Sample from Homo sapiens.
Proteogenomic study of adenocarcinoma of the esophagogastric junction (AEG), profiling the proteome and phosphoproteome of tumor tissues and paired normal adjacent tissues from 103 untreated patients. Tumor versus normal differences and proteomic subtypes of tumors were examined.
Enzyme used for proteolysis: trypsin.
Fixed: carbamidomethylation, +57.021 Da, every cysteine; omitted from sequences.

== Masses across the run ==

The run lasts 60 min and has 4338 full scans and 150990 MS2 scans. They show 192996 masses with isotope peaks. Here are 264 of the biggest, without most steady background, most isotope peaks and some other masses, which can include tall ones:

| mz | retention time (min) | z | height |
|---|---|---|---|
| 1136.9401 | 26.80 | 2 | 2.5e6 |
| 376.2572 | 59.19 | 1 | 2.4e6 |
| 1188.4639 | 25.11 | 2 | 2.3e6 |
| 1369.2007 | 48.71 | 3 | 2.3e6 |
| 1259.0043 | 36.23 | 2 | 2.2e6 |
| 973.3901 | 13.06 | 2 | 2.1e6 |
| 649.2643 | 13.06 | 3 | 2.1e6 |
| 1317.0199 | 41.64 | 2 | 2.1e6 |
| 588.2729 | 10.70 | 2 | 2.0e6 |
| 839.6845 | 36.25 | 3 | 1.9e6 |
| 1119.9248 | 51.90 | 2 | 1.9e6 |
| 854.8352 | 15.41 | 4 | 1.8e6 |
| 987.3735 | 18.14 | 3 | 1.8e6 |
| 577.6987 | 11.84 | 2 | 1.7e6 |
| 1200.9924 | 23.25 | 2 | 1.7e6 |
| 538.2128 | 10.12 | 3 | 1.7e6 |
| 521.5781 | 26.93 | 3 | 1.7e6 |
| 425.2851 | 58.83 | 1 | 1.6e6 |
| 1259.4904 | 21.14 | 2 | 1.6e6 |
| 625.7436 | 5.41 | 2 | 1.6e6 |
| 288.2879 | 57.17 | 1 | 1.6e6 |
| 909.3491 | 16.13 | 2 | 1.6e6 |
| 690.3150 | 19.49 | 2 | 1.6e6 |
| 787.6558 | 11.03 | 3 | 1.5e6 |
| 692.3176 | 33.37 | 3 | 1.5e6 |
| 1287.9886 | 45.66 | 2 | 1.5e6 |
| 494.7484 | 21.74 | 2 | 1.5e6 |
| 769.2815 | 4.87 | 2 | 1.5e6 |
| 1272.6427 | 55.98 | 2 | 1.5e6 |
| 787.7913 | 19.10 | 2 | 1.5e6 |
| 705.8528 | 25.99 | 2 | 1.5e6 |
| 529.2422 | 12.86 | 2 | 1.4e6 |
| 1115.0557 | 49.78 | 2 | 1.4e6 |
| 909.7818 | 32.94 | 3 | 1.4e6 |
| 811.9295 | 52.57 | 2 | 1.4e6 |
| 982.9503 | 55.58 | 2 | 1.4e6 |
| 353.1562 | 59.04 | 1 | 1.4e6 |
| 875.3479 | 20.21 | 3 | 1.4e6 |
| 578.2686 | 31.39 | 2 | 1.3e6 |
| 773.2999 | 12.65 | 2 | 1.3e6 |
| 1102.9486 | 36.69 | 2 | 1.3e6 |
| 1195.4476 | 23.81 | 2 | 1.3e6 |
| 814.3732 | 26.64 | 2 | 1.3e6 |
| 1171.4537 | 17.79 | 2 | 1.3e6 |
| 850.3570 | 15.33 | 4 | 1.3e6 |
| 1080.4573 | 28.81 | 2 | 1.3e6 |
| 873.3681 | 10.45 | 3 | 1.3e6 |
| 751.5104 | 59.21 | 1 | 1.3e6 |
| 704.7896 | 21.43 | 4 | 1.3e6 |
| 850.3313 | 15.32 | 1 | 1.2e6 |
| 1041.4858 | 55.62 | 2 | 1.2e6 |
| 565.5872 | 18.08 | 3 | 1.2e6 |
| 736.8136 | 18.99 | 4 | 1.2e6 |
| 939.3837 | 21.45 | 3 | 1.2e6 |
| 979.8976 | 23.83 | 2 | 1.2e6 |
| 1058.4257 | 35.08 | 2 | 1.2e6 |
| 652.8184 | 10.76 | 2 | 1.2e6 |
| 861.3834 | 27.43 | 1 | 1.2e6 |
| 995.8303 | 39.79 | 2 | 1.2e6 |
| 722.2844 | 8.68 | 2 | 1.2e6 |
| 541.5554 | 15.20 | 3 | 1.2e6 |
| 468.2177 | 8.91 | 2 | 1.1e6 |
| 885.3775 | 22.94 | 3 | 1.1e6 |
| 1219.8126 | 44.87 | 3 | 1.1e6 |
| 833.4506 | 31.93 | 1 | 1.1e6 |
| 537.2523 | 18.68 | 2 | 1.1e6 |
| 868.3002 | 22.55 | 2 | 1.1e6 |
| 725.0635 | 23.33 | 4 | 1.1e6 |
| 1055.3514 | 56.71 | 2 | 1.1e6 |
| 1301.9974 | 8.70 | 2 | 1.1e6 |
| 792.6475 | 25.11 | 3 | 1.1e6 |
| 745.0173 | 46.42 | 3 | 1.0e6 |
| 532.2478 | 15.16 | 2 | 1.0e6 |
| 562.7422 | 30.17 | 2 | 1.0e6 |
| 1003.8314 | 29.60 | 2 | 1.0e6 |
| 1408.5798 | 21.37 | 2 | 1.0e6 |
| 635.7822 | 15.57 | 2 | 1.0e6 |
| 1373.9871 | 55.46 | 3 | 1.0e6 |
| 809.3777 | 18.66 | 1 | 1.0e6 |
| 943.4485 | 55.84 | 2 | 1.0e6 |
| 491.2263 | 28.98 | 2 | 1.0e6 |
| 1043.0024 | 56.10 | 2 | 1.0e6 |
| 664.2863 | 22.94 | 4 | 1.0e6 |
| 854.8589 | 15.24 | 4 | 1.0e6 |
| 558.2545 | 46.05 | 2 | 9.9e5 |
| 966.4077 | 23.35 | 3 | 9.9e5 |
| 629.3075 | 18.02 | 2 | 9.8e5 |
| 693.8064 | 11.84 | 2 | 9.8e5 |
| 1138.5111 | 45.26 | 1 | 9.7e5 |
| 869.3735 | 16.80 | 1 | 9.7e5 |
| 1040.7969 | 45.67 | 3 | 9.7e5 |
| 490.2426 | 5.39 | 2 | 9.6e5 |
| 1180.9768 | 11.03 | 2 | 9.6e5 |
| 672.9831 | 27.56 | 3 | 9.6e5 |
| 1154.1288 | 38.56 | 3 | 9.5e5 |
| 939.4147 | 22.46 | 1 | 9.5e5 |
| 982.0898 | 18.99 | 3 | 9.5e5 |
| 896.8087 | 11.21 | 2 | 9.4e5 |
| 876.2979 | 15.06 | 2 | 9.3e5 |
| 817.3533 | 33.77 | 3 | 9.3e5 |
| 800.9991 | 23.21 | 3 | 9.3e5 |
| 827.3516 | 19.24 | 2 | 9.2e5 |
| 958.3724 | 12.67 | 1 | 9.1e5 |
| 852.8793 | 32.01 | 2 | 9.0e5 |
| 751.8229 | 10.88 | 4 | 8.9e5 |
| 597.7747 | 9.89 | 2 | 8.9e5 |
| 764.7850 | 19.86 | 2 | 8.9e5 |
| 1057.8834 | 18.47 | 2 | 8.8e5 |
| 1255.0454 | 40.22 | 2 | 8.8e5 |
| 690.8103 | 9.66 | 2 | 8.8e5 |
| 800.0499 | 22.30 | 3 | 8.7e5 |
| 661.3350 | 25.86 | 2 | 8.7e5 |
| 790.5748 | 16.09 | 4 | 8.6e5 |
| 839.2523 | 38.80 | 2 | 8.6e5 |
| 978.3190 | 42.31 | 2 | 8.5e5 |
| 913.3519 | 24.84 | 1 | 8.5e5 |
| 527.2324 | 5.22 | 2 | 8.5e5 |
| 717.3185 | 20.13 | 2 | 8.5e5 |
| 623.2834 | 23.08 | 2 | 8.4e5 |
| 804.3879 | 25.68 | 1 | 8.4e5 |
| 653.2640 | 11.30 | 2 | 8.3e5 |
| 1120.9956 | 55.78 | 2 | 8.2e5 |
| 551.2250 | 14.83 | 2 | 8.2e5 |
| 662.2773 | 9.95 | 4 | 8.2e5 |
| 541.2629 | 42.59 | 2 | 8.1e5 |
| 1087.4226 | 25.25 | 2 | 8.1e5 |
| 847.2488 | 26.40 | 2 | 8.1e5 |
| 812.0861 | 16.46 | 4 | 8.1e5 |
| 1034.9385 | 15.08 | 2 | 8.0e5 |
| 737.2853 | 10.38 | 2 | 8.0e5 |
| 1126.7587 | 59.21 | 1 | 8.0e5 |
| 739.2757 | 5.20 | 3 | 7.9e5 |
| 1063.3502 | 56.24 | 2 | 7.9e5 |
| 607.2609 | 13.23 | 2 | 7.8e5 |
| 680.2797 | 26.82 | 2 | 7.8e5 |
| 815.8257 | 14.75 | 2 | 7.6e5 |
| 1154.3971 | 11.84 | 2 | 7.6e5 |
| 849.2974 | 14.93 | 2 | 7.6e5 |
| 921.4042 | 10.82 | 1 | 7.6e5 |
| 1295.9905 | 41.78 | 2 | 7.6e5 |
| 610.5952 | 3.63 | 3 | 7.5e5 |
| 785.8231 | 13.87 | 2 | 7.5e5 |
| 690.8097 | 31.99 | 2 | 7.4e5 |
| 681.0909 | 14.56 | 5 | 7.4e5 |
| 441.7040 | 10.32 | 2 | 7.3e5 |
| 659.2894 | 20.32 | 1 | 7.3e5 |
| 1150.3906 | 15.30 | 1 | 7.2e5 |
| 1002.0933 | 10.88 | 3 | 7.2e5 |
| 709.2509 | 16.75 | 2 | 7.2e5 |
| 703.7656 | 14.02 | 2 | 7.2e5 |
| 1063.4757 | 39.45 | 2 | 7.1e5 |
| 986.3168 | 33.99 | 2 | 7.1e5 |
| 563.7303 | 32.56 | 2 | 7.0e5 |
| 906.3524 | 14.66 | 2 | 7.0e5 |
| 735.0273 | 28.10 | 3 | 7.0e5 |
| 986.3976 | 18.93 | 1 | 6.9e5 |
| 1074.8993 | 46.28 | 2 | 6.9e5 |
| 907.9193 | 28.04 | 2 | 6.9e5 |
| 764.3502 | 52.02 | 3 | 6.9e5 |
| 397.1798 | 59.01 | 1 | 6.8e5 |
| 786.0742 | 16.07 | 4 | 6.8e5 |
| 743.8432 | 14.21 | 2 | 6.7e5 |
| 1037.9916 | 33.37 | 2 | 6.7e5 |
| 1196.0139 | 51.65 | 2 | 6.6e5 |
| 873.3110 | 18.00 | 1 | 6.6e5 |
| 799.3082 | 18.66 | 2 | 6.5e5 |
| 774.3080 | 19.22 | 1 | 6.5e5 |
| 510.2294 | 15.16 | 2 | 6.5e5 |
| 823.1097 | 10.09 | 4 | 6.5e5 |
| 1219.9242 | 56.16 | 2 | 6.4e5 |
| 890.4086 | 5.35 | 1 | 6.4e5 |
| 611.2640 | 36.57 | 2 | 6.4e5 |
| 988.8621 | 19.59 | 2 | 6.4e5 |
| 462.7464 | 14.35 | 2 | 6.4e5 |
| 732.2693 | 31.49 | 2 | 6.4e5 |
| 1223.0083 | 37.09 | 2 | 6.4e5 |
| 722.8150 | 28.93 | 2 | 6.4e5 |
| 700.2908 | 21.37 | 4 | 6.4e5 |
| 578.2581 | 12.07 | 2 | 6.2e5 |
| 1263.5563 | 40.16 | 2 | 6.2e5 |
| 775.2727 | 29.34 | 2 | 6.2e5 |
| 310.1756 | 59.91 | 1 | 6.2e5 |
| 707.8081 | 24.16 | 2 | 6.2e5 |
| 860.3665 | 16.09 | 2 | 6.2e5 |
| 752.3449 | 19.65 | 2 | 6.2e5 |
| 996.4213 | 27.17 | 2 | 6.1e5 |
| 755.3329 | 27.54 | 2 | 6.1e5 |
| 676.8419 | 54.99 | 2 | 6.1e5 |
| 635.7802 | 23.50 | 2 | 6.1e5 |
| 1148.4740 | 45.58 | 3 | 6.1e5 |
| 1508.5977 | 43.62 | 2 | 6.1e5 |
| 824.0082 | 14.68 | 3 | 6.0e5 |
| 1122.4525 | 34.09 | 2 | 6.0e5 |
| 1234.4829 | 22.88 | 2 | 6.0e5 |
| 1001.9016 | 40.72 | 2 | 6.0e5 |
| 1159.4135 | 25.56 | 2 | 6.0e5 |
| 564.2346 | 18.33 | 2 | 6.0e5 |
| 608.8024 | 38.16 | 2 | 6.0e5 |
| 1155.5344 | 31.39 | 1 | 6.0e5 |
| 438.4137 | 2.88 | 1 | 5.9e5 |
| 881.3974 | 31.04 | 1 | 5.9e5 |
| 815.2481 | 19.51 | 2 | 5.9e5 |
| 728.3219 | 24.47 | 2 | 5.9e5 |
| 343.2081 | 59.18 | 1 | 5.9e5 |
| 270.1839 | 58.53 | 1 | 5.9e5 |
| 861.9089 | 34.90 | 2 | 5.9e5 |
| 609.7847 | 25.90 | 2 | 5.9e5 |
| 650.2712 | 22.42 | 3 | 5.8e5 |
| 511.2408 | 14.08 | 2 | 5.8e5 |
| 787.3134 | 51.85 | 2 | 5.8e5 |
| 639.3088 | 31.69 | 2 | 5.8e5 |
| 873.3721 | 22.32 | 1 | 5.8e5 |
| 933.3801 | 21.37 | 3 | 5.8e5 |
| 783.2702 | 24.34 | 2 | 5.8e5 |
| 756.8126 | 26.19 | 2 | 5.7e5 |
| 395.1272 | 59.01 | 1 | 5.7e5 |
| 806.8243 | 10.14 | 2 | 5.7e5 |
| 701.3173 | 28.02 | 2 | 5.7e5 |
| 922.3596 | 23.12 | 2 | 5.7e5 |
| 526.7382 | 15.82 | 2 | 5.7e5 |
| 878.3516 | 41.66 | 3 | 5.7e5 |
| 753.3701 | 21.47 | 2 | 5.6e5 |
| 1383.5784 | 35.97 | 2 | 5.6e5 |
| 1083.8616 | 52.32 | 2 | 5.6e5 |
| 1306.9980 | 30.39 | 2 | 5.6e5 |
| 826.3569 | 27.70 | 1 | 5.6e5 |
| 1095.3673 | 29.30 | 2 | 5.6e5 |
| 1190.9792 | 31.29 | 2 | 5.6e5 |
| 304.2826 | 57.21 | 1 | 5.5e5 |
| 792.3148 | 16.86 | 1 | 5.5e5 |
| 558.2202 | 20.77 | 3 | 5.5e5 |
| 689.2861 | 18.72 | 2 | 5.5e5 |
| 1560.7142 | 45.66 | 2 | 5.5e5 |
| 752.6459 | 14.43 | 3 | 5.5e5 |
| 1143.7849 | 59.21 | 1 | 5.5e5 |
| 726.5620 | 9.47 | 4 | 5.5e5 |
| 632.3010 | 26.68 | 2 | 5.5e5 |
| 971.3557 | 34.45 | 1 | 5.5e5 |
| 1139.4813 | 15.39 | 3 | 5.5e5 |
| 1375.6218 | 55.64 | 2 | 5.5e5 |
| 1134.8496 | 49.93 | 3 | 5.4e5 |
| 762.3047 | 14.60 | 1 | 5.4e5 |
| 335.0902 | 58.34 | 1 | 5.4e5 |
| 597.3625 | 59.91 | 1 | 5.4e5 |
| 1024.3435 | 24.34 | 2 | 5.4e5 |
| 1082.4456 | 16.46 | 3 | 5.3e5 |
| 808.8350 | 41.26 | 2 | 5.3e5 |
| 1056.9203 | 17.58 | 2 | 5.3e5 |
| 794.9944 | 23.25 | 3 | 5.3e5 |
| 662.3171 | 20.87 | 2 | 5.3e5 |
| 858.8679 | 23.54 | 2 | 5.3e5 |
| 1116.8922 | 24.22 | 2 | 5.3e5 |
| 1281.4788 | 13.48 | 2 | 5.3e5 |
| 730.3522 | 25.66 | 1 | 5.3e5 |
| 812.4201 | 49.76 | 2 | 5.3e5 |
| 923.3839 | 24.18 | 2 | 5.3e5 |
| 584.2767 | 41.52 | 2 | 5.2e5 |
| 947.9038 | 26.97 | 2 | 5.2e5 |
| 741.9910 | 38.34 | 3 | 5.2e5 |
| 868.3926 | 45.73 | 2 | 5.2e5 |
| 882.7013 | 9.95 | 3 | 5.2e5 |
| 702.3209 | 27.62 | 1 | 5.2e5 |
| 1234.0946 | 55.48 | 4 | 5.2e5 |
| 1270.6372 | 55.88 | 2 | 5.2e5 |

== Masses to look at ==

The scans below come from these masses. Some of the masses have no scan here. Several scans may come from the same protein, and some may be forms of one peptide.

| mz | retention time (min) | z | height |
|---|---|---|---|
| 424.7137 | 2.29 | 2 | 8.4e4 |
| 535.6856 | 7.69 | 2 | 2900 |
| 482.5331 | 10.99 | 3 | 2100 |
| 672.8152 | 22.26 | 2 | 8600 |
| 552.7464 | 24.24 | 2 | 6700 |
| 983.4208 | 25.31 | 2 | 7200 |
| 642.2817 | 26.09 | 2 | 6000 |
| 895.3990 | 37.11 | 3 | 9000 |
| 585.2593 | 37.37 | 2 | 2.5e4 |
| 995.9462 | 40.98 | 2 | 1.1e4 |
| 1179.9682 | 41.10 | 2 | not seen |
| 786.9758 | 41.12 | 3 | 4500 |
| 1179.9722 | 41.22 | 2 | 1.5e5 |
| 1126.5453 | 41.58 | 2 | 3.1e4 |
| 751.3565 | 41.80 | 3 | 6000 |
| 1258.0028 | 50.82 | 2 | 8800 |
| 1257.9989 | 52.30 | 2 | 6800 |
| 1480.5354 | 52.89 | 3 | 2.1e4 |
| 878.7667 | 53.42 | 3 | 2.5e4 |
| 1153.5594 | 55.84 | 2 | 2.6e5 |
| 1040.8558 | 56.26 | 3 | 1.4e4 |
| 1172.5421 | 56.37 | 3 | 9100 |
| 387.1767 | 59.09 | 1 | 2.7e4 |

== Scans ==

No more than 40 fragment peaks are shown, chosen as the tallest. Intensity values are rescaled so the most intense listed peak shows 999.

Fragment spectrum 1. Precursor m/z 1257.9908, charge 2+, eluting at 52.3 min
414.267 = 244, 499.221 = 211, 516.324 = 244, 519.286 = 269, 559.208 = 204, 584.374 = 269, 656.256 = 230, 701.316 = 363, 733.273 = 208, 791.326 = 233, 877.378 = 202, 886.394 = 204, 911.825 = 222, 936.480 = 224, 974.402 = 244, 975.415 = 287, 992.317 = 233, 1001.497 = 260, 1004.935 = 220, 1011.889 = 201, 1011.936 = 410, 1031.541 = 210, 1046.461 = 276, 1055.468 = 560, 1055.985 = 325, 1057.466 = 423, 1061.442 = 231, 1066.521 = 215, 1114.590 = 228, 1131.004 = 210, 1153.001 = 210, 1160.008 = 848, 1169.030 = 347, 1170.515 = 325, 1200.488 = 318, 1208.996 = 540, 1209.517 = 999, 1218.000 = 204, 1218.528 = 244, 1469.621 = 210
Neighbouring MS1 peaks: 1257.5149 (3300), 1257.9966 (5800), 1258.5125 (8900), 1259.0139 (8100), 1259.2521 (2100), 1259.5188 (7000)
Best match: S[Phospho]AS[Phospho]PHDVDLCLVSPCEFEHR
Estimated probability: 50%
Close rivals: S[Phospho]ASPHDVDLCLVS[Phospho]PCEFEHR, 10%; anything else, 40%
The fragments leave the site open.
Assignments (first sequence):
m/z 877.378: y6
m/z 974.402: y7
m/z 1046.461: y17-H2O++
m/z 1055.468: y17++
m/z 1061.442: y8
m/z 1208.996: precursor-H3PO4++

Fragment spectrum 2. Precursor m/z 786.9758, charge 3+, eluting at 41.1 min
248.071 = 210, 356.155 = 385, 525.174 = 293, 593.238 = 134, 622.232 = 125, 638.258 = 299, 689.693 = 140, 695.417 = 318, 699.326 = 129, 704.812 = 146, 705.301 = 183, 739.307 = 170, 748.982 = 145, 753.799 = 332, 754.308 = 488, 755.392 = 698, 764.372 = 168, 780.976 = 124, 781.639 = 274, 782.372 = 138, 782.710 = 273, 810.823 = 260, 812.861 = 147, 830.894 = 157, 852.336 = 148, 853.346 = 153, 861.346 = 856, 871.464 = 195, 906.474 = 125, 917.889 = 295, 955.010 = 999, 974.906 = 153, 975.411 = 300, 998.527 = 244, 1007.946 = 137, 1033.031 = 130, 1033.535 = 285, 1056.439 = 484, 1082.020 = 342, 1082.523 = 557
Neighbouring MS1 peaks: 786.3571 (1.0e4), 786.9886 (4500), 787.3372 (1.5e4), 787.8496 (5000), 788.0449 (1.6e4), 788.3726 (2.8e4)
Best match: SCYNLTNPS[Phospho]DSGRGSS[Phospho]LLDR
Estimated probability: 20%
Close rivals: SCYNLTNPSDSGRGS[Phospho]S[Phospho]LLDR, 20%; SCYNLTNPS[Phospho]DSGRGS[Phospho]SLLDR, 15%; SCYNLTNPSDS[Phospho]GRGSS[Phospho]LLDR, 15%; anything else, 30%
The fragments leave the site open.
Assignments (first sequence):
m/z 248.071: b2
m/z 525.174: b4
m/z 638.258: b5
m/z 704.812: y13-H3PO4++
m/z 739.307: b6
m/z 753.799: y13++
m/z 780.976: precursor-H2O+++
m/z 810.823: y14++
m/z 852.336: y15-H2O++
m/z 853.346: b7
m/z 861.346: y15++
m/z 917.889: y16++
m/z 974.906: y17++
m/z 975.411: y17++ M+1
m/z 1056.439: y18++

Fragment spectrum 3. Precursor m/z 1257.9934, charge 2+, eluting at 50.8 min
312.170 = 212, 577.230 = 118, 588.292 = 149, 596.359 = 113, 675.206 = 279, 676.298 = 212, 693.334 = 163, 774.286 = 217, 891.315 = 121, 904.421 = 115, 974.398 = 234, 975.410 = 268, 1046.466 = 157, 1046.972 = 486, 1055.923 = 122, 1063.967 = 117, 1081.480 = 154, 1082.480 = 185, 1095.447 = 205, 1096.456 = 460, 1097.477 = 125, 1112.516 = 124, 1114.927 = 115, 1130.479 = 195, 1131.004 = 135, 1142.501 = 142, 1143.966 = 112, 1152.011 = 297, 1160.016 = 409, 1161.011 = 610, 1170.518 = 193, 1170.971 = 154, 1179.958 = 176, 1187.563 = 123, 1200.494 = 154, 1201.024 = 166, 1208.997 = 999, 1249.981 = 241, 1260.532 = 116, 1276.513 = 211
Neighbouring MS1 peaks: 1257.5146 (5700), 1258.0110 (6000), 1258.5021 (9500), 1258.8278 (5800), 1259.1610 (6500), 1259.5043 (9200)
Best match: S[Phospho]ASPHDVDLCLVS[Phospho]PCEFEHR
Estimated probability: 50%
Close rivals: SAS[Phospho]PHDVDLCLVS[Phospho]PCEFEHR, 35%
The fragments leave the site open.
Assignments (first sequence):
m/z 312.170: y2
m/z 577.230: b6-H3PO4
m/z 588.292: y4
m/z 675.206: b6
m/z 676.298: b7-H3PO4
m/z 774.286: b7
m/z 904.421: b9-H3PO4
m/z 974.398: y7
m/z 1046.466: y17-H3PO4++
m/z 1095.447: y17++
m/z 1130.479: y18-NH3++
m/z 1142.501: y9-H3PO4
m/z 1208.997: precursor-H3PO4++

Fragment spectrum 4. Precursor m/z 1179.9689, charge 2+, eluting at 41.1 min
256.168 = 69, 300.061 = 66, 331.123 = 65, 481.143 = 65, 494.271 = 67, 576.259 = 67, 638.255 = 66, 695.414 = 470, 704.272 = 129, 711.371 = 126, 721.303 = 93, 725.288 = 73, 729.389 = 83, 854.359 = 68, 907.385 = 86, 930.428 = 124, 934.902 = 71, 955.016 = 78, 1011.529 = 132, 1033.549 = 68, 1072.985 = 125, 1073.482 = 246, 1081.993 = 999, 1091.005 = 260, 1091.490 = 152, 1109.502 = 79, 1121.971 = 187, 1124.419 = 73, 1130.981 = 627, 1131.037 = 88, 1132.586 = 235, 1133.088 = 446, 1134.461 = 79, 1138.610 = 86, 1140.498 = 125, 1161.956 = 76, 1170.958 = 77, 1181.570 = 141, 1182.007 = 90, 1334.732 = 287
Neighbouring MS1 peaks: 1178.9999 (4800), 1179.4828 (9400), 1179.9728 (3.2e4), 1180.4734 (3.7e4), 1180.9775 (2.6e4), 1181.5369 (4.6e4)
Best match: SCYNLTNPSDS[Phospho]GRGSS[Phospho]LLDR
Estimated probability: 20%
Close rivals: SCYNLTNPSDS[Phospho]GRGS[Phospho]SLLDR, 15%; SCYNLTNPS[Phospho]DSGRGSS[Phospho]LLDR, 5%; SCYNLTNPS[Phospho]DSGRGS[Phospho]SLLDR, 5%; anything else, 55%
The fragments leave the site open.
Assignments (first sequence):
m/z 638.255: b5
m/z 721.303: b6-H2O
m/z 729.389: y7-H3PO4
m/z 1109.502: y10-H3PO4
m/z 1130.981: precursor-H3PO4++
m/z 1134.461: b10-H2O
m/z 1170.958: precursor-H2O++

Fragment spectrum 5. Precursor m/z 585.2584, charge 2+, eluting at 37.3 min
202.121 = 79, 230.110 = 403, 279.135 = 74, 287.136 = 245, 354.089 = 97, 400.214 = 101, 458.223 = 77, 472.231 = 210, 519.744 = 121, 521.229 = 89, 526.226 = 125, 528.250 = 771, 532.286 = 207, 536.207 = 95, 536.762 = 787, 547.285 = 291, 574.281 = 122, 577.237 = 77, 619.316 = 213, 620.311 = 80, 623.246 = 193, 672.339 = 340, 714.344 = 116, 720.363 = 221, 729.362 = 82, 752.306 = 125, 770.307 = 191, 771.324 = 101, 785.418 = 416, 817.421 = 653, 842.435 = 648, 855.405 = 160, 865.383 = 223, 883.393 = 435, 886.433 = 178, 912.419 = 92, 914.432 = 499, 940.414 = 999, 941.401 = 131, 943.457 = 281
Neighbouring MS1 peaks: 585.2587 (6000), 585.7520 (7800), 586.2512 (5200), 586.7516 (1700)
Best match: KT[Phospho]PESFLGPN
Estimated probability: 98%
Close rivals: n/a
Assignments:
m/z 230.110: y2
m/z 287.136: y3
m/z 400.214: y4
m/z 536.207: b4
m/z 547.285: y5
m/z 574.281: int(PESFL)
m/z 623.246: b5
m/z 672.339: b6-H3PO4
m/z 752.306: b6-H2O
m/z 770.307: b6
m/z 785.418: b7-H3PO4
m/z 842.435: b8-H3PO4
m/z 865.383: b7-H2O
m/z 883.393: b7
m/z 912.419: a8
m/z 940.414: b8
m/z 943.457: y9-H3PO4

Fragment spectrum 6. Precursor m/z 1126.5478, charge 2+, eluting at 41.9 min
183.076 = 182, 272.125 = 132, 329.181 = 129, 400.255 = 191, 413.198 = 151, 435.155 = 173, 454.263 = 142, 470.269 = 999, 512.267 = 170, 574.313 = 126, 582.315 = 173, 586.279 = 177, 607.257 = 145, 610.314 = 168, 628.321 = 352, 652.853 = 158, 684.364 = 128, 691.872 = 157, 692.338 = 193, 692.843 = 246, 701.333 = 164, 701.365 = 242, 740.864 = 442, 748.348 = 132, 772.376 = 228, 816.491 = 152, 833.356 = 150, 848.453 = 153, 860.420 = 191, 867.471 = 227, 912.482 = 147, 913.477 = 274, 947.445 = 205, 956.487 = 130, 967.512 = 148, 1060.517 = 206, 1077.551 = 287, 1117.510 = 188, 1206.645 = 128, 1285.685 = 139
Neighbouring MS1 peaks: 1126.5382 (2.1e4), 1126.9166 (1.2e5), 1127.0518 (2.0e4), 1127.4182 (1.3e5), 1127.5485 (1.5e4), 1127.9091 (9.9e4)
Best match: GSLAEAVGSPPPAATPTPT[Phospho]PPTR
Estimated probability: 45%
Close rivals: GSLAEAVGSPPPAATPT[Phospho]PTPPTR, 40%; GSLAEAVGSPPPAAT[Phospho]PTPTPPTR, 5%
The fragments leave the site open.
Assignments (first sequence):
m/z 272.125: int(AEA)
m/z 329.181: b4
m/z 470.269: y4
m/z 586.279: y11-H2O++
m/z 610.314: b7-H2O
m/z 628.321: b7
m/z 691.872: y14-H3PO4++
m/z 692.338: y13++
m/z 692.843: y13++ M+1
m/z 740.864: y14++
m/z 748.348: y6
m/z 772.376: b9
m/z 848.453: y8-H3PO4
m/z 913.477: y19-H3PO4++
m/z 1077.551: precursor-H3PO4++
m/z 1285.685: y13-H3PO4

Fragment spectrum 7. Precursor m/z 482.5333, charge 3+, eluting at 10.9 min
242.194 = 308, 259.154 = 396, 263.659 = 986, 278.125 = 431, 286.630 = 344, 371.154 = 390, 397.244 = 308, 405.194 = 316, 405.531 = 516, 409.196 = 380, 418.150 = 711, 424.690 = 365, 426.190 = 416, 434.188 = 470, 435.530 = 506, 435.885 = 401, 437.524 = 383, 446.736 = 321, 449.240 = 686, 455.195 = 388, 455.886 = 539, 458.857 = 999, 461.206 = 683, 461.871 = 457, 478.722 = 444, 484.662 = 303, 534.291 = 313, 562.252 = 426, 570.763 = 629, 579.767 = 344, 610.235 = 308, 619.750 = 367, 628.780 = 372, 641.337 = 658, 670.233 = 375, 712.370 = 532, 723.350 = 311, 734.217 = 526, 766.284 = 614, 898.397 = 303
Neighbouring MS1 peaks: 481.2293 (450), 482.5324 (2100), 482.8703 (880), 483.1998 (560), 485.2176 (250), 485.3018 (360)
Best match: AHS[Phospho]NPM[Oxidation]ADHTLR
Estimated probability: 90%
Close rivals: n/a
Assignments:
m/z 263.659: y4++
m/z 278.125: b3-H3PO4
m/z 458.857: y11+++
m/z 461.206: precursor-CH4SO+++
m/z 641.337: y5
m/z 670.233: b6-CH4SO
m/z 712.370: y6

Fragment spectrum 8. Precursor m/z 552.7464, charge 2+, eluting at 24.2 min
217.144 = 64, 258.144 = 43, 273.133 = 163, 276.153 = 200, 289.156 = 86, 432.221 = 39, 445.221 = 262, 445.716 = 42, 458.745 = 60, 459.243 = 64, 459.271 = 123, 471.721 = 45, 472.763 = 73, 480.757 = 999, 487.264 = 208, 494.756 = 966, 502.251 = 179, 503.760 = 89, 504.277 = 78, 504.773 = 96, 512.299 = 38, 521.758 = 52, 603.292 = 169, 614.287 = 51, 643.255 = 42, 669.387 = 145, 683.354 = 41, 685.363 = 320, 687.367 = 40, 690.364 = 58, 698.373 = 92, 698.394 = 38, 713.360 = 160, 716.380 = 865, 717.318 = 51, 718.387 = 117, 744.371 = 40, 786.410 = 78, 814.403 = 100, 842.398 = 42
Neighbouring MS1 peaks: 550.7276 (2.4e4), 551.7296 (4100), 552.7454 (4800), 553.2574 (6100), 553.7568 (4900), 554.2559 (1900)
Best match: SKDGNGGGGGGGGK
Estimated probability: 60%
Close rivals: anything else, 40%
Assignments:
m/z 432.221: y6
m/z 603.292: y9
m/z 717.318: y10

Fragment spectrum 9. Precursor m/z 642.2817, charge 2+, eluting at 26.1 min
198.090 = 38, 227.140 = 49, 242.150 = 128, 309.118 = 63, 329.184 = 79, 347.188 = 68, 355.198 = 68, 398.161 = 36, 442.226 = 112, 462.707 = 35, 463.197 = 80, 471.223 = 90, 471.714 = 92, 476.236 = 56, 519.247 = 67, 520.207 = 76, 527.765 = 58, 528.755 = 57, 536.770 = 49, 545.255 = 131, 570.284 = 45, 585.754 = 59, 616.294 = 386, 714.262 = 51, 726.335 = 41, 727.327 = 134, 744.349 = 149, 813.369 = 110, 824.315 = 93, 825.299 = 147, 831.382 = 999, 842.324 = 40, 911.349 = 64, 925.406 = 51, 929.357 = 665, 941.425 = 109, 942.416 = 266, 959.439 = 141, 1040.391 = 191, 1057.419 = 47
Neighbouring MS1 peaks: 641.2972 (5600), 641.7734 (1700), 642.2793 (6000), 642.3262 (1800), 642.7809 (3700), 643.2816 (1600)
Best match: [Acetyl]-ALQSQAS[Phospho]EEAK
Estimated probability: 99%
Close rivals: n/a
Assignments:
m/z 227.140: b2
m/z 242.150: int(LQ)
m/z 329.184: y3-H2O
m/z 347.188: y3
m/z 355.198: b3
m/z 442.226: b4
m/z 476.236: y4
m/z 520.207: y9-H2O++
m/z 536.770: y10-H3PO4++
m/z 545.255: y5-H3PO4
m/z 570.284: b5
m/z 585.754: y10++
m/z 616.294: y6-H3PO4
m/z 714.262: y6
m/z 744.349: y7-H3PO4
m/z 824.315: y7-H2O
m/z 825.299: y7-NH3
m/z 831.382: y8-H3PO4
m/z 842.324: y7
m/z 911.349: y8-H2O
m/z 929.357: y8
m/z 959.439: y9-H3PO4
m/z 1040.391: y9-NH3
m/z 1057.419: y9

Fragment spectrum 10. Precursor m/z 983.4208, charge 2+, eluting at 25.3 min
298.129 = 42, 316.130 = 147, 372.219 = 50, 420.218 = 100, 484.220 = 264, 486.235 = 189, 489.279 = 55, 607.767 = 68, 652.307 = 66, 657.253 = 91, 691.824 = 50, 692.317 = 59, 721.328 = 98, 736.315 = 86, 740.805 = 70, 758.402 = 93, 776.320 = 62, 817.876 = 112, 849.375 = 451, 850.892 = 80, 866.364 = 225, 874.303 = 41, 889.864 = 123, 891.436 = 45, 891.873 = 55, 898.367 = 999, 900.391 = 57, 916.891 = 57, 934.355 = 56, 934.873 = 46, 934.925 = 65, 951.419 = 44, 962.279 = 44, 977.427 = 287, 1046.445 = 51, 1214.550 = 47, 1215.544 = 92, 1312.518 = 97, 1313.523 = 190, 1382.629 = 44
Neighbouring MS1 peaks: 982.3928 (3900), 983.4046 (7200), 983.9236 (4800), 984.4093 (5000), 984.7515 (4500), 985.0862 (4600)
Best match: AVPM[Oxidation]APAPAS[Phospho]PGSSNDSSAR
Estimated probability: 90%
Close rivals: n/a
Assignments:
m/z 316.130: int(PM[Oxidation]A)
m/z 420.218: y4
m/z 484.220: int(PM[Oxidation]APA)
m/z 486.235: b5
m/z 607.767: y13-H3PO4++
m/z 691.824: y15-H3PO4++
m/z 736.315: y7
m/z 740.805: y15++
m/z 776.320: y16++
m/z 849.375: y18-H3PO4++
m/z 866.364: y18-CH4SO++
m/z 889.864: y18-NH3++
m/z 891.436: b10-H3PO4
m/z 898.367: y18++
m/z 951.419: precursor-CH4SO++
m/z 977.427: y10
m/z 1046.445: y11-H3PO4
m/z 1214.550: y13-H3PO4
m/z 1312.518: y13
m/z 1382.629: y15-H3PO4

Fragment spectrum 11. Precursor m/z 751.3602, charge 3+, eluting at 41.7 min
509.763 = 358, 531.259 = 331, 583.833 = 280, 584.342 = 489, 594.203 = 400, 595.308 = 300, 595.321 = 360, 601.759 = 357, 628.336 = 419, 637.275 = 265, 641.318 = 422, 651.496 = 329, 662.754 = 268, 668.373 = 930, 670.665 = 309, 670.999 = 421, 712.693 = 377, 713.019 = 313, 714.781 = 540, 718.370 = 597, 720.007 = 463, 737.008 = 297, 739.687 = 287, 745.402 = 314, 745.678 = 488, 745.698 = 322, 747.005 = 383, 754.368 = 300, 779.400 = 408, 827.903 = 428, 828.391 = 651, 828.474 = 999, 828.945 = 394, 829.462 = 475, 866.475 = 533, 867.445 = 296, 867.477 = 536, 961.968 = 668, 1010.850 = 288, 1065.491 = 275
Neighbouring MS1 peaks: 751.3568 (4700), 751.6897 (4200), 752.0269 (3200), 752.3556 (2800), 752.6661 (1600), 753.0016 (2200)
Best match: GSLAEAVGSPPPAAT[Phospho]PTPTPPTR
Estimated probability: 45%
Close rivals: GSLAEAVGS[Phospho]PPPAATPTPTPPTR, 15%; anything else, 40%
The fragments leave the site open.
Assignments (first sequence):
m/z 628.336: b7
m/z 668.373: y6
m/z 745.698: precursor-NH3+++
m/z 754.368: b9-H2O
m/z 866.475: y8
m/z 867.477: y8 M+1

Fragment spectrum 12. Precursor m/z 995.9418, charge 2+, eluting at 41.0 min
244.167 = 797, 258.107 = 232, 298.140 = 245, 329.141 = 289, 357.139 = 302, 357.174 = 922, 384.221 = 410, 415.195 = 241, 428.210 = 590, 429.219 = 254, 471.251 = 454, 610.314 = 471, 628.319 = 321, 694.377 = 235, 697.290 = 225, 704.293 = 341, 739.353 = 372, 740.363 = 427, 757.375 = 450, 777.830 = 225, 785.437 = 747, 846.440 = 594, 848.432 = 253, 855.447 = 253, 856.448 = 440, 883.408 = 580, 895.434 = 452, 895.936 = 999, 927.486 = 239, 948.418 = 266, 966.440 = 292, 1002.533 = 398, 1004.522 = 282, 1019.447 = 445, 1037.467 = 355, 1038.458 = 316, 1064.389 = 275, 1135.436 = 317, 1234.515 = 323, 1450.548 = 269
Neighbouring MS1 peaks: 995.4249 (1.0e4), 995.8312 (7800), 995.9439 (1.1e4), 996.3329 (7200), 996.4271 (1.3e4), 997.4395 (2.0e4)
Best match: VEQALSEVAS[Phospho]SLQSS[Phospho]APK
Estimated probability: 40%
Close rivals: VEQALSEVASS[Phospho]LQSS[Phospho]APK, 40%; VEQALSEVAS[Phospho]SLQS[Phospho]SAPK, 5%; VEQALSEVASS[Phospho]LQS[Phospho]SAPK, 5%
The fragments leave the site open.
Assignments (first sequence):
m/z 244.167: y2
m/z 258.107: int(EQ)
m/z 357.174: b3
m/z 384.221: y4-H3PO4
m/z 428.210: b4
m/z 471.251: y5-H3PO4
m/z 610.314: b6-H2O
m/z 628.319: b6
m/z 697.290: y6
m/z 739.353: b7-H2O
m/z 757.375: b7
m/z 856.448: b8
m/z 927.486: b9
m/z 966.440: y9-H3PO4
m/z 1037.467: y10-H3PO4
m/z 1064.389: y9
m/z 1135.436: y10
m/z 1234.515: y11

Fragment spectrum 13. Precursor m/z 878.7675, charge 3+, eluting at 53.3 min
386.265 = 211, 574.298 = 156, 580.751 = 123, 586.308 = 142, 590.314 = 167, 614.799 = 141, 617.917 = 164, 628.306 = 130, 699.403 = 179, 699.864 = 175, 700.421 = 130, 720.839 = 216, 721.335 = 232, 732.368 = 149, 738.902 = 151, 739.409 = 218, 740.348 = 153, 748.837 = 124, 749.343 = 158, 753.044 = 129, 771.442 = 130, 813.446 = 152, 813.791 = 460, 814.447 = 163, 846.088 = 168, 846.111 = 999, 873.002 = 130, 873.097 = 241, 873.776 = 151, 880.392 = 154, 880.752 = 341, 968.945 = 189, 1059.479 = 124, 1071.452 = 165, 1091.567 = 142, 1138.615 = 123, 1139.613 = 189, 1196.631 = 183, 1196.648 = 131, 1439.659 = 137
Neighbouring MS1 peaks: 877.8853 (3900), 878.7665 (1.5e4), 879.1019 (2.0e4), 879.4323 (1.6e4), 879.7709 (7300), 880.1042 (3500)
Best match: HKELQM[Oxidation]EQVYHGLMERYLSVK
Estimated probability: 30%
Close rivals: HKELQMEQVYHGLM[Oxidation]ERYLSVK, 20%; anything else, 50%
The fragments leave the site open.
Assignments (first sequence):
m/z 740.348: b12-NH3++
m/z 748.837: b12++
m/z 749.343: b12++ M+1
m/z 873.097: precursor-NH3+++
m/z 1138.615: y9
m/z 1439.659: b11

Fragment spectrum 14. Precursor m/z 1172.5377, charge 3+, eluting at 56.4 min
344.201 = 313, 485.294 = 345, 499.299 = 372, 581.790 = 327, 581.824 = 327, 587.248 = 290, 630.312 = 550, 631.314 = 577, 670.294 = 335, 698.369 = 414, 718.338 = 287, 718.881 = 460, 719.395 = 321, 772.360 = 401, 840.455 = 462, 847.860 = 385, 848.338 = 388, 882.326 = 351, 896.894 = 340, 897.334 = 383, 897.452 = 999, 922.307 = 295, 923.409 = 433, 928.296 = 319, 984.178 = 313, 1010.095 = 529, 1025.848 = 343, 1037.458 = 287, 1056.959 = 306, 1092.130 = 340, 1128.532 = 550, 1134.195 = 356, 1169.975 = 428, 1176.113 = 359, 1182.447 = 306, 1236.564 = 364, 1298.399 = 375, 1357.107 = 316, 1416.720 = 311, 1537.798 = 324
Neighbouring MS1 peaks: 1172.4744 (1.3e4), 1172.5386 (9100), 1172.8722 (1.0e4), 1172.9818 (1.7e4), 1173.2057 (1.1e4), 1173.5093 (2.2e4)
Best match: CGEASPPSAACGS[Phospho]PASQLVATPSLELGPIPAGEEK
Estimated probability: 25%
Close rivals: CGEAS[Phospho]PPSAACGSPASQLVATPSLELGPIPAGEEK, 20%; CGEASPPS[Phospho]AACGSPASQLVATPSLELGPIPAGEEK, 10%; anything else, 45%
The fragments leave the site open.
Assignments (first sequence):
m/z 630.312: y6
m/z 718.881: y14++
m/z 840.455: y8
m/z 897.452: y9
m/z 1537.798: y15

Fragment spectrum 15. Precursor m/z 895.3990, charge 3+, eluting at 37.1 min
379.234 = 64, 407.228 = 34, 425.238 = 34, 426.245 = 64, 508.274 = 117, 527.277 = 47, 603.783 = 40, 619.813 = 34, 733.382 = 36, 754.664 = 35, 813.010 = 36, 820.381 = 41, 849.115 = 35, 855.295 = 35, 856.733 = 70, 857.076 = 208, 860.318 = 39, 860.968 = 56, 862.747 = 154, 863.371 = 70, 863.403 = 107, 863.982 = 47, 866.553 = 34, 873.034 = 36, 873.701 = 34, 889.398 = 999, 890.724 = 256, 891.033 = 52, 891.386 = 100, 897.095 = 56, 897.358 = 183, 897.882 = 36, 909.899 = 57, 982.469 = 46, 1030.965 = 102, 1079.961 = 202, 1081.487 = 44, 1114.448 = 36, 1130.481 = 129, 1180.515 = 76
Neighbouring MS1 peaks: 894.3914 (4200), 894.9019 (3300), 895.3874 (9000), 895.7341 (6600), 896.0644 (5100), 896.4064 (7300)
Best match: EPVVTPQDLEGPGRAES[Phospho]KES[Phospho]VGSR
Estimated probability: 20%
Close rivals: EPVVTPQDLEGPGRAES[Phospho]KESVGS[Phospho]R, 20%; EPVVTPQDLEGPGRAESKES[Phospho]VGS[Phospho]R, 20%; anything else, 40%
The fragments leave the site open.
Assignments (first sequence):
m/z 407.228: b4-H2O
m/z 425.238: b4
m/z 508.274: b5-H2O
m/z 733.382: b7-H2O
m/z 862.747: precursor-H3PO4+++
m/z 889.398: precursor-H2O+++
m/z 909.899: y16++
m/z 1030.965: y19-H3PO4++
m/z 1079.961: y19++
m/z 1081.487: y20-H3PO4++
m/z 1130.481: y20++

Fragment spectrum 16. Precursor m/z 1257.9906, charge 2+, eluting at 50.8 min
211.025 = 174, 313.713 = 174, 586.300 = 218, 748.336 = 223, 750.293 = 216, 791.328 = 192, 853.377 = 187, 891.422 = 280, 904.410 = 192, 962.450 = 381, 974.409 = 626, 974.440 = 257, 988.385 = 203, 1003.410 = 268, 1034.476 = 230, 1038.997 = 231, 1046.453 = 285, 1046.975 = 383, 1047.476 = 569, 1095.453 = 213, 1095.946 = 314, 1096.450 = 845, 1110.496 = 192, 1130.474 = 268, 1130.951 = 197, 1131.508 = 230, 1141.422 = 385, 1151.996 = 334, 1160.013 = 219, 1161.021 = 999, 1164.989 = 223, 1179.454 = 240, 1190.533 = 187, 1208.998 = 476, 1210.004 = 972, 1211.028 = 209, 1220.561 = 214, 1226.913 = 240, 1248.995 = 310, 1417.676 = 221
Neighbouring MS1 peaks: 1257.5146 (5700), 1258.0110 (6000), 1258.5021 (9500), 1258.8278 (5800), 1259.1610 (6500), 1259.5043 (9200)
Best match: S[Phospho]ASPHDVDLCLVS[Phospho]PCEFEHR
Estimated probability: 80%
Close rivals: SAS[Phospho]PHDVDLCLVS[Phospho]PCEFEHR, 10%
The fragments leave the site open.
Assignments (first sequence):
m/z 791.328: b8-H3PO4
m/z 904.410: b9-H3PO4
m/z 974.409: y7
m/z 1046.453: y17-H3PO4++
m/z 1095.453: y17++
m/z 1095.946: y17++ M+1
m/z 1130.474: y18-NH3++
m/z 1141.422: y8
m/z 1208.998: precursor-H3PO4++
m/z 1248.995: precursor-H2O++

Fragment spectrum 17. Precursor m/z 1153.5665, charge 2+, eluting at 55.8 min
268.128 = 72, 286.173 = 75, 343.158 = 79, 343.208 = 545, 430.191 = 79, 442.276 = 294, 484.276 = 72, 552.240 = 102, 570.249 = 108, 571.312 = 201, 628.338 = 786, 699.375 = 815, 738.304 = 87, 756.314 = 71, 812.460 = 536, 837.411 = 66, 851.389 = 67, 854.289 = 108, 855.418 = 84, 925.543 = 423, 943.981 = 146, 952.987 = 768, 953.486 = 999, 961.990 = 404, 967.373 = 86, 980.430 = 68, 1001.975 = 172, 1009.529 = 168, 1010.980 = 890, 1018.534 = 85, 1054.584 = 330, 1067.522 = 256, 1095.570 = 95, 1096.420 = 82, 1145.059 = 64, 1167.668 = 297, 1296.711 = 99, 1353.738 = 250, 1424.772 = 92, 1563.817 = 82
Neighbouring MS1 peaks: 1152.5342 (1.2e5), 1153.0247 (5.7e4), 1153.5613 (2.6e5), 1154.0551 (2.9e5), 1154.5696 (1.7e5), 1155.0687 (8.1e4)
Best match: TALPTSGSS[Phospho]AGELELLAGEVPAR
Estimated probability: 45%
Close rivals: TALPTSGS[Phospho]SAGELELLAGEVPAR, 30%; TALPTS[Phospho]GSSAGELELLAGEVPAR, 20%
The fragments leave the site open.
Assignments (first sequence):
m/z 286.173: b3
m/z 343.158: int(PTSG)
m/z 343.208: y3
m/z 430.191: int(PTSGS)
m/z 442.276: y4
m/z 484.276: b5
m/z 571.312: b6
m/z 699.375: y7
m/z 812.460: y8
m/z 855.418: b10-H3PO4
m/z 925.543: y9
m/z 961.990: y20-H3PO4++
m/z 1001.975: y20-H2O++
m/z 1010.980: y20++
m/z 1018.534: y21-H3PO4++
m/z 1054.584: y10
m/z 1067.522: y21++
m/z 1145.059: precursor-NH3++
m/z 1167.668: y11
m/z 1296.711: y12
m/z 1353.738: y13
m/z 1424.772: y14

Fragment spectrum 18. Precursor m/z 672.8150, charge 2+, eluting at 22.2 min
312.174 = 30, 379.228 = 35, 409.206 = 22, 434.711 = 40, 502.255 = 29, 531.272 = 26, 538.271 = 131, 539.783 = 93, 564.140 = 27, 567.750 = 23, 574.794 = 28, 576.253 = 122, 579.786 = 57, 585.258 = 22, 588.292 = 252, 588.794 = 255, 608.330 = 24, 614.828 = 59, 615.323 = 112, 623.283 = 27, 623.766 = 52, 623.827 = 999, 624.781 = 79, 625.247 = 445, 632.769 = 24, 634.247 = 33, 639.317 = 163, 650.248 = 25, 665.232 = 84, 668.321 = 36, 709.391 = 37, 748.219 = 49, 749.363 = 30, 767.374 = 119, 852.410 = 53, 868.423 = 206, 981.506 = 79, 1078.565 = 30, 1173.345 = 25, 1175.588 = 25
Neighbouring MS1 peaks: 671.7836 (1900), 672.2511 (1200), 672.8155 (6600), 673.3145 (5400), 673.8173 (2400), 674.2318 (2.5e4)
Best match: VS[Phospho]PLTQTPEHR
Estimated probability: 99%
Close rivals: n/a
Assignments:
m/z 312.174: y2
m/z 379.228: b4-H3PO4
m/z 434.711: y7++
m/z 531.272: y9-NH3++
m/z 538.271: y4
m/z 539.783: y9++
m/z 623.283: y10++
m/z 623.827: precursor-H3PO4++
m/z 639.317: y5
m/z 709.391: b7-H3PO4
m/z 749.363: y6-H2O
m/z 767.374: y6
m/z 868.423: y7
m/z 981.506: y8
m/z 1078.565: y9

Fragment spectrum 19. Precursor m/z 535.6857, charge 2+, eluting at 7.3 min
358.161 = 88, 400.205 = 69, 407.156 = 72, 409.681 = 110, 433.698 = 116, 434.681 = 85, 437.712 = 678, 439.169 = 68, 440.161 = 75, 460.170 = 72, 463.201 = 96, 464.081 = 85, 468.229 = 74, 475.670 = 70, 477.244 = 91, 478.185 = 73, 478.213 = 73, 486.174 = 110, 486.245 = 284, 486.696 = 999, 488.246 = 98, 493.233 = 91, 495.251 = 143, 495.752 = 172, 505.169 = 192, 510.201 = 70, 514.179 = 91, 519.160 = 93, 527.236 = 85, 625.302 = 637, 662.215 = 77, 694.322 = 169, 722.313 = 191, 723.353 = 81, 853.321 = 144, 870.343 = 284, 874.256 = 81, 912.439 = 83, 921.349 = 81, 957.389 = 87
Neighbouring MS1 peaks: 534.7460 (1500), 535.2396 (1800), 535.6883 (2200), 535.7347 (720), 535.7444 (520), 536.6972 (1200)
Best match: T[Phospho]PS[Phospho]PESHR
Estimated probability: 90%
Close rivals: n/a
Assignments:
m/z 486.696: precursor-H3PO4++
m/z 625.302: y5
m/z 694.322: y6-H3PO4

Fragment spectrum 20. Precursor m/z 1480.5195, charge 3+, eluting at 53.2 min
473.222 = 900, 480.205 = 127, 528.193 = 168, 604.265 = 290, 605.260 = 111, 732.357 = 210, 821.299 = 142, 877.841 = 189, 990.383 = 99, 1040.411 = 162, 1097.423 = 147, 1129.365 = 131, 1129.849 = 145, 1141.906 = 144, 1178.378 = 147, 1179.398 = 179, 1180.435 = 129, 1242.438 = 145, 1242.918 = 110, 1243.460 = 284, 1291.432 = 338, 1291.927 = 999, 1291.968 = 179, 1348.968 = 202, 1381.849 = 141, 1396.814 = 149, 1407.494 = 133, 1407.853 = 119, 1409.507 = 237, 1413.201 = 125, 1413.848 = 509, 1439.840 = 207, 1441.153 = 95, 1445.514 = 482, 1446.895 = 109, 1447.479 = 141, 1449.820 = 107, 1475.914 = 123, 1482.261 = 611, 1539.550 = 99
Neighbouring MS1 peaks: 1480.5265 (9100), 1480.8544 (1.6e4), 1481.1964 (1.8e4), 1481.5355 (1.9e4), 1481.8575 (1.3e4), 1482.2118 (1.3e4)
Best match: not identified

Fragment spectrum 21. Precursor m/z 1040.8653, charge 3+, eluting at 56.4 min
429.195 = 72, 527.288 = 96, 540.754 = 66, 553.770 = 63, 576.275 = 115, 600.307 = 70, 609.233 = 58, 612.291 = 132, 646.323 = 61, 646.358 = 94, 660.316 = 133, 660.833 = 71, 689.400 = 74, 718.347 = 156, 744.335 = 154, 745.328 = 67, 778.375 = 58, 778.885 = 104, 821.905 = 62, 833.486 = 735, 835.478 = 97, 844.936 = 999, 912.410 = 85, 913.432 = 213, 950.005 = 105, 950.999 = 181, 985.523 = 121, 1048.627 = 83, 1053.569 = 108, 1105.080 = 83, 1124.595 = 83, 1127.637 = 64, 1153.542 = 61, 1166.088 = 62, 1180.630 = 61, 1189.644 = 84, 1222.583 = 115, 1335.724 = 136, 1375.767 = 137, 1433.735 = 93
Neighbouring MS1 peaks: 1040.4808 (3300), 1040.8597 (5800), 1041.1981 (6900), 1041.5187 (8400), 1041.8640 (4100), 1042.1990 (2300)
Best match: TIS[Phospho]PPPAPAPAAAPLPCGPTETIPSFLLTR
Estimated probability: 50%
Close rivals: T[Phospho]ISPPPAPAPAAAPLPCGPTETIPSFLLTR, 10%; anything else, 40%
The fragments leave the site open.
Assignments (first sequence):
m/z 429.195: int(PTET)
m/z 646.358: b7-H3PO4
m/z 744.335: b7
m/z 833.486: y7
m/z 844.936: y15++
m/z 950.005: y17++
m/z 985.523: y18++
m/z 1053.569: b12-H3PO4
m/z 1105.080: y21++
m/z 1222.583: b13

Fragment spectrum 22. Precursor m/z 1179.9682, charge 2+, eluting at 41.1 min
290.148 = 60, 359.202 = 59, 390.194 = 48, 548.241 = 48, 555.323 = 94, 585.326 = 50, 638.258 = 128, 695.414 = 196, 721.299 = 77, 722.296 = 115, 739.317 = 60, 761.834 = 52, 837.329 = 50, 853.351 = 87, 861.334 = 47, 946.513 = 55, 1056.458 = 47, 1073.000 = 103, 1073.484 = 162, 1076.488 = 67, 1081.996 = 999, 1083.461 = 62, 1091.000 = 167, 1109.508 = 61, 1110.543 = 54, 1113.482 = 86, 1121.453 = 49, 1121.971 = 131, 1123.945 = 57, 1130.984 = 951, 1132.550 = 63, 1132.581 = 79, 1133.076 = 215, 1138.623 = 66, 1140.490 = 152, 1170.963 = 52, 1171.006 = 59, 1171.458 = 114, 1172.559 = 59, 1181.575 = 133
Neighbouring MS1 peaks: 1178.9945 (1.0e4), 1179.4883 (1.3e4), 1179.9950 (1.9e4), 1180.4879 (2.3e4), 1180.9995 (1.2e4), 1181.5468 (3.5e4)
Best match: SCYNLTNPSDSGRGS[Phospho]S[Phospho]LLDR
Estimated probability: 25%
Close rivals: SCYNLTNPSDS[Phospho]GRGSS[Phospho]LLDR, 20%; SCYNLTNPSDS[Phospho]GRGS[Phospho]SLLDR, 20%; SCYNLTNPS[Phospho]DSGRGSS[Phospho]LLDR, 10%; anything else, 25%
The fragments leave the site open.
Assignments (first sequence):
m/z 290.148: y2
m/z 585.326: y5-H3PO4
m/z 638.258: b5
m/z 721.299: b6-H2O
m/z 739.317: b6
m/z 761.834: y14-H3PO4++
m/z 853.351: b7
m/z 861.334: y15++
m/z 1056.458: y18++
m/z 1109.508: y10-H3PO4
m/z 1130.984: precursor-H3PO4++
m/z 1170.963: precursor-H2O++
m/z 1171.458: precursor-NH3++

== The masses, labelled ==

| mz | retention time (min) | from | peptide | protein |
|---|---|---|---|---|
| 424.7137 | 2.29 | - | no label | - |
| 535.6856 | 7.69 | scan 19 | T[Phospho]PS[Phospho]PESHR | MAP1S |
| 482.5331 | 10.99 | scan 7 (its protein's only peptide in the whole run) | AHS[Phospho]NPM[Oxidation]ADHTLR | METTL1 (rests on one peptide) |
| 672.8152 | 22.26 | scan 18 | VS[Phospho]PLTQTPEHR | AKNA |
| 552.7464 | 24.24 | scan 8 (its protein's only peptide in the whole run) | SKDGNGGGGGGGGK (uncertain) | SHOX, if the peptide is right (rests on one peptide) |
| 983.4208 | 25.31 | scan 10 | AVPM[Oxidation]APAPAS[Phospho]PGSSNDSSAR | MAP1S |
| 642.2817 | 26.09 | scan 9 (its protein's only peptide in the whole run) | [Acetyl]-ALQSQAS[Phospho]EEAK | SLC16A2 (rests on one peptide) |
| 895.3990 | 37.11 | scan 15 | EPVVTPQDLEGPGRAES[Phospho]KES[Phospho]VGSR (only a guess) | MAP1S, if the peptide is right |
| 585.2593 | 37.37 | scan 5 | KT[Phospho]PESFLGPN | EPN1 (or a close relative) |
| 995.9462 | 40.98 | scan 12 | VEQALSEVAS[Phospho]SLQSS[Phospho]APK (site uncertain) | TTC7B |
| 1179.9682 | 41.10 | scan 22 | SCYNLTNPSDSGRGS[Phospho]S[Phospho]LLDR (only a guess) | TTC7B, if the peptide is right |
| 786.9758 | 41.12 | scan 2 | SCYNLTNPS[Phospho]DSGRGSS[Phospho]LLDR (only a guess) | TTC7B, if the peptide is right |
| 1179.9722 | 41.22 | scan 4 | SCYNLTNPSDS[Phospho]GRGSS[Phospho]LLDR (only a guess) | TTC7B, if the peptide is right |
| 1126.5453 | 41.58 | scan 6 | GSLAEAVGSPPPAATPTPT[Phospho]PPTR (site uncertain) | EPN1 |
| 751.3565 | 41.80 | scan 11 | GSLAEAVGSPPPAAT[Phospho]PTPTPPTR (only a guess) | EPN1, if the peptide is right |
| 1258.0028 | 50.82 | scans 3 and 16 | S[Phospho]ASPHDVDLCLVS[Phospho]PCEFEHR (site uncertain) | MAP1S |
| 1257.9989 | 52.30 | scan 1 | S[Phospho]AS[Phospho]PHDVDLCLVSPCEFEHR (only a guess) | MAP1S, if the peptide is right |
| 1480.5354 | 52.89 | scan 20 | no label | - |
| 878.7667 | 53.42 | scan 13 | HKELQM[Oxidation]EQVYHGLMERYLSVK (only a guess) | AKNA, if the peptide is right |
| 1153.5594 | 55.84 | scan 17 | TALPTSGSS[Phospho]AGELELLAGEVPAR (site uncertain) | EPN1 |
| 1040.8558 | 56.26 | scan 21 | TIS[Phospho]PPPAPAPAAAPLPCGPTETIPSFLLTR (uncertain) | AKNA, if the peptide is right |
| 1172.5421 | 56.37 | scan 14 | CGEASPPSAACGS[Phospho]PASQLVATPSLELGPIPAGEEK (only a guess) | MAP1S, if the peptide is right |
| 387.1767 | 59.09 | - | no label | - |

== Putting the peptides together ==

- Scans 3, 10, 16 and 19: 3 peptides of Microtubule-associated protein 1S (MAP1S, Q66K74). These scans cover residues 638-645, 729-748 and 750-769 of its 1059 residues. Scans 1, 14 and 15 may belong here too.
- Scans 5, 6 and 17: 3 peptides of Epsin-1 (EPN1, Q9Y6I3). These scans cover residues 412-434 and 446-478 of its 576 residues. 1 of the peptides could also come from a close relative. Scan 11 may belong here too.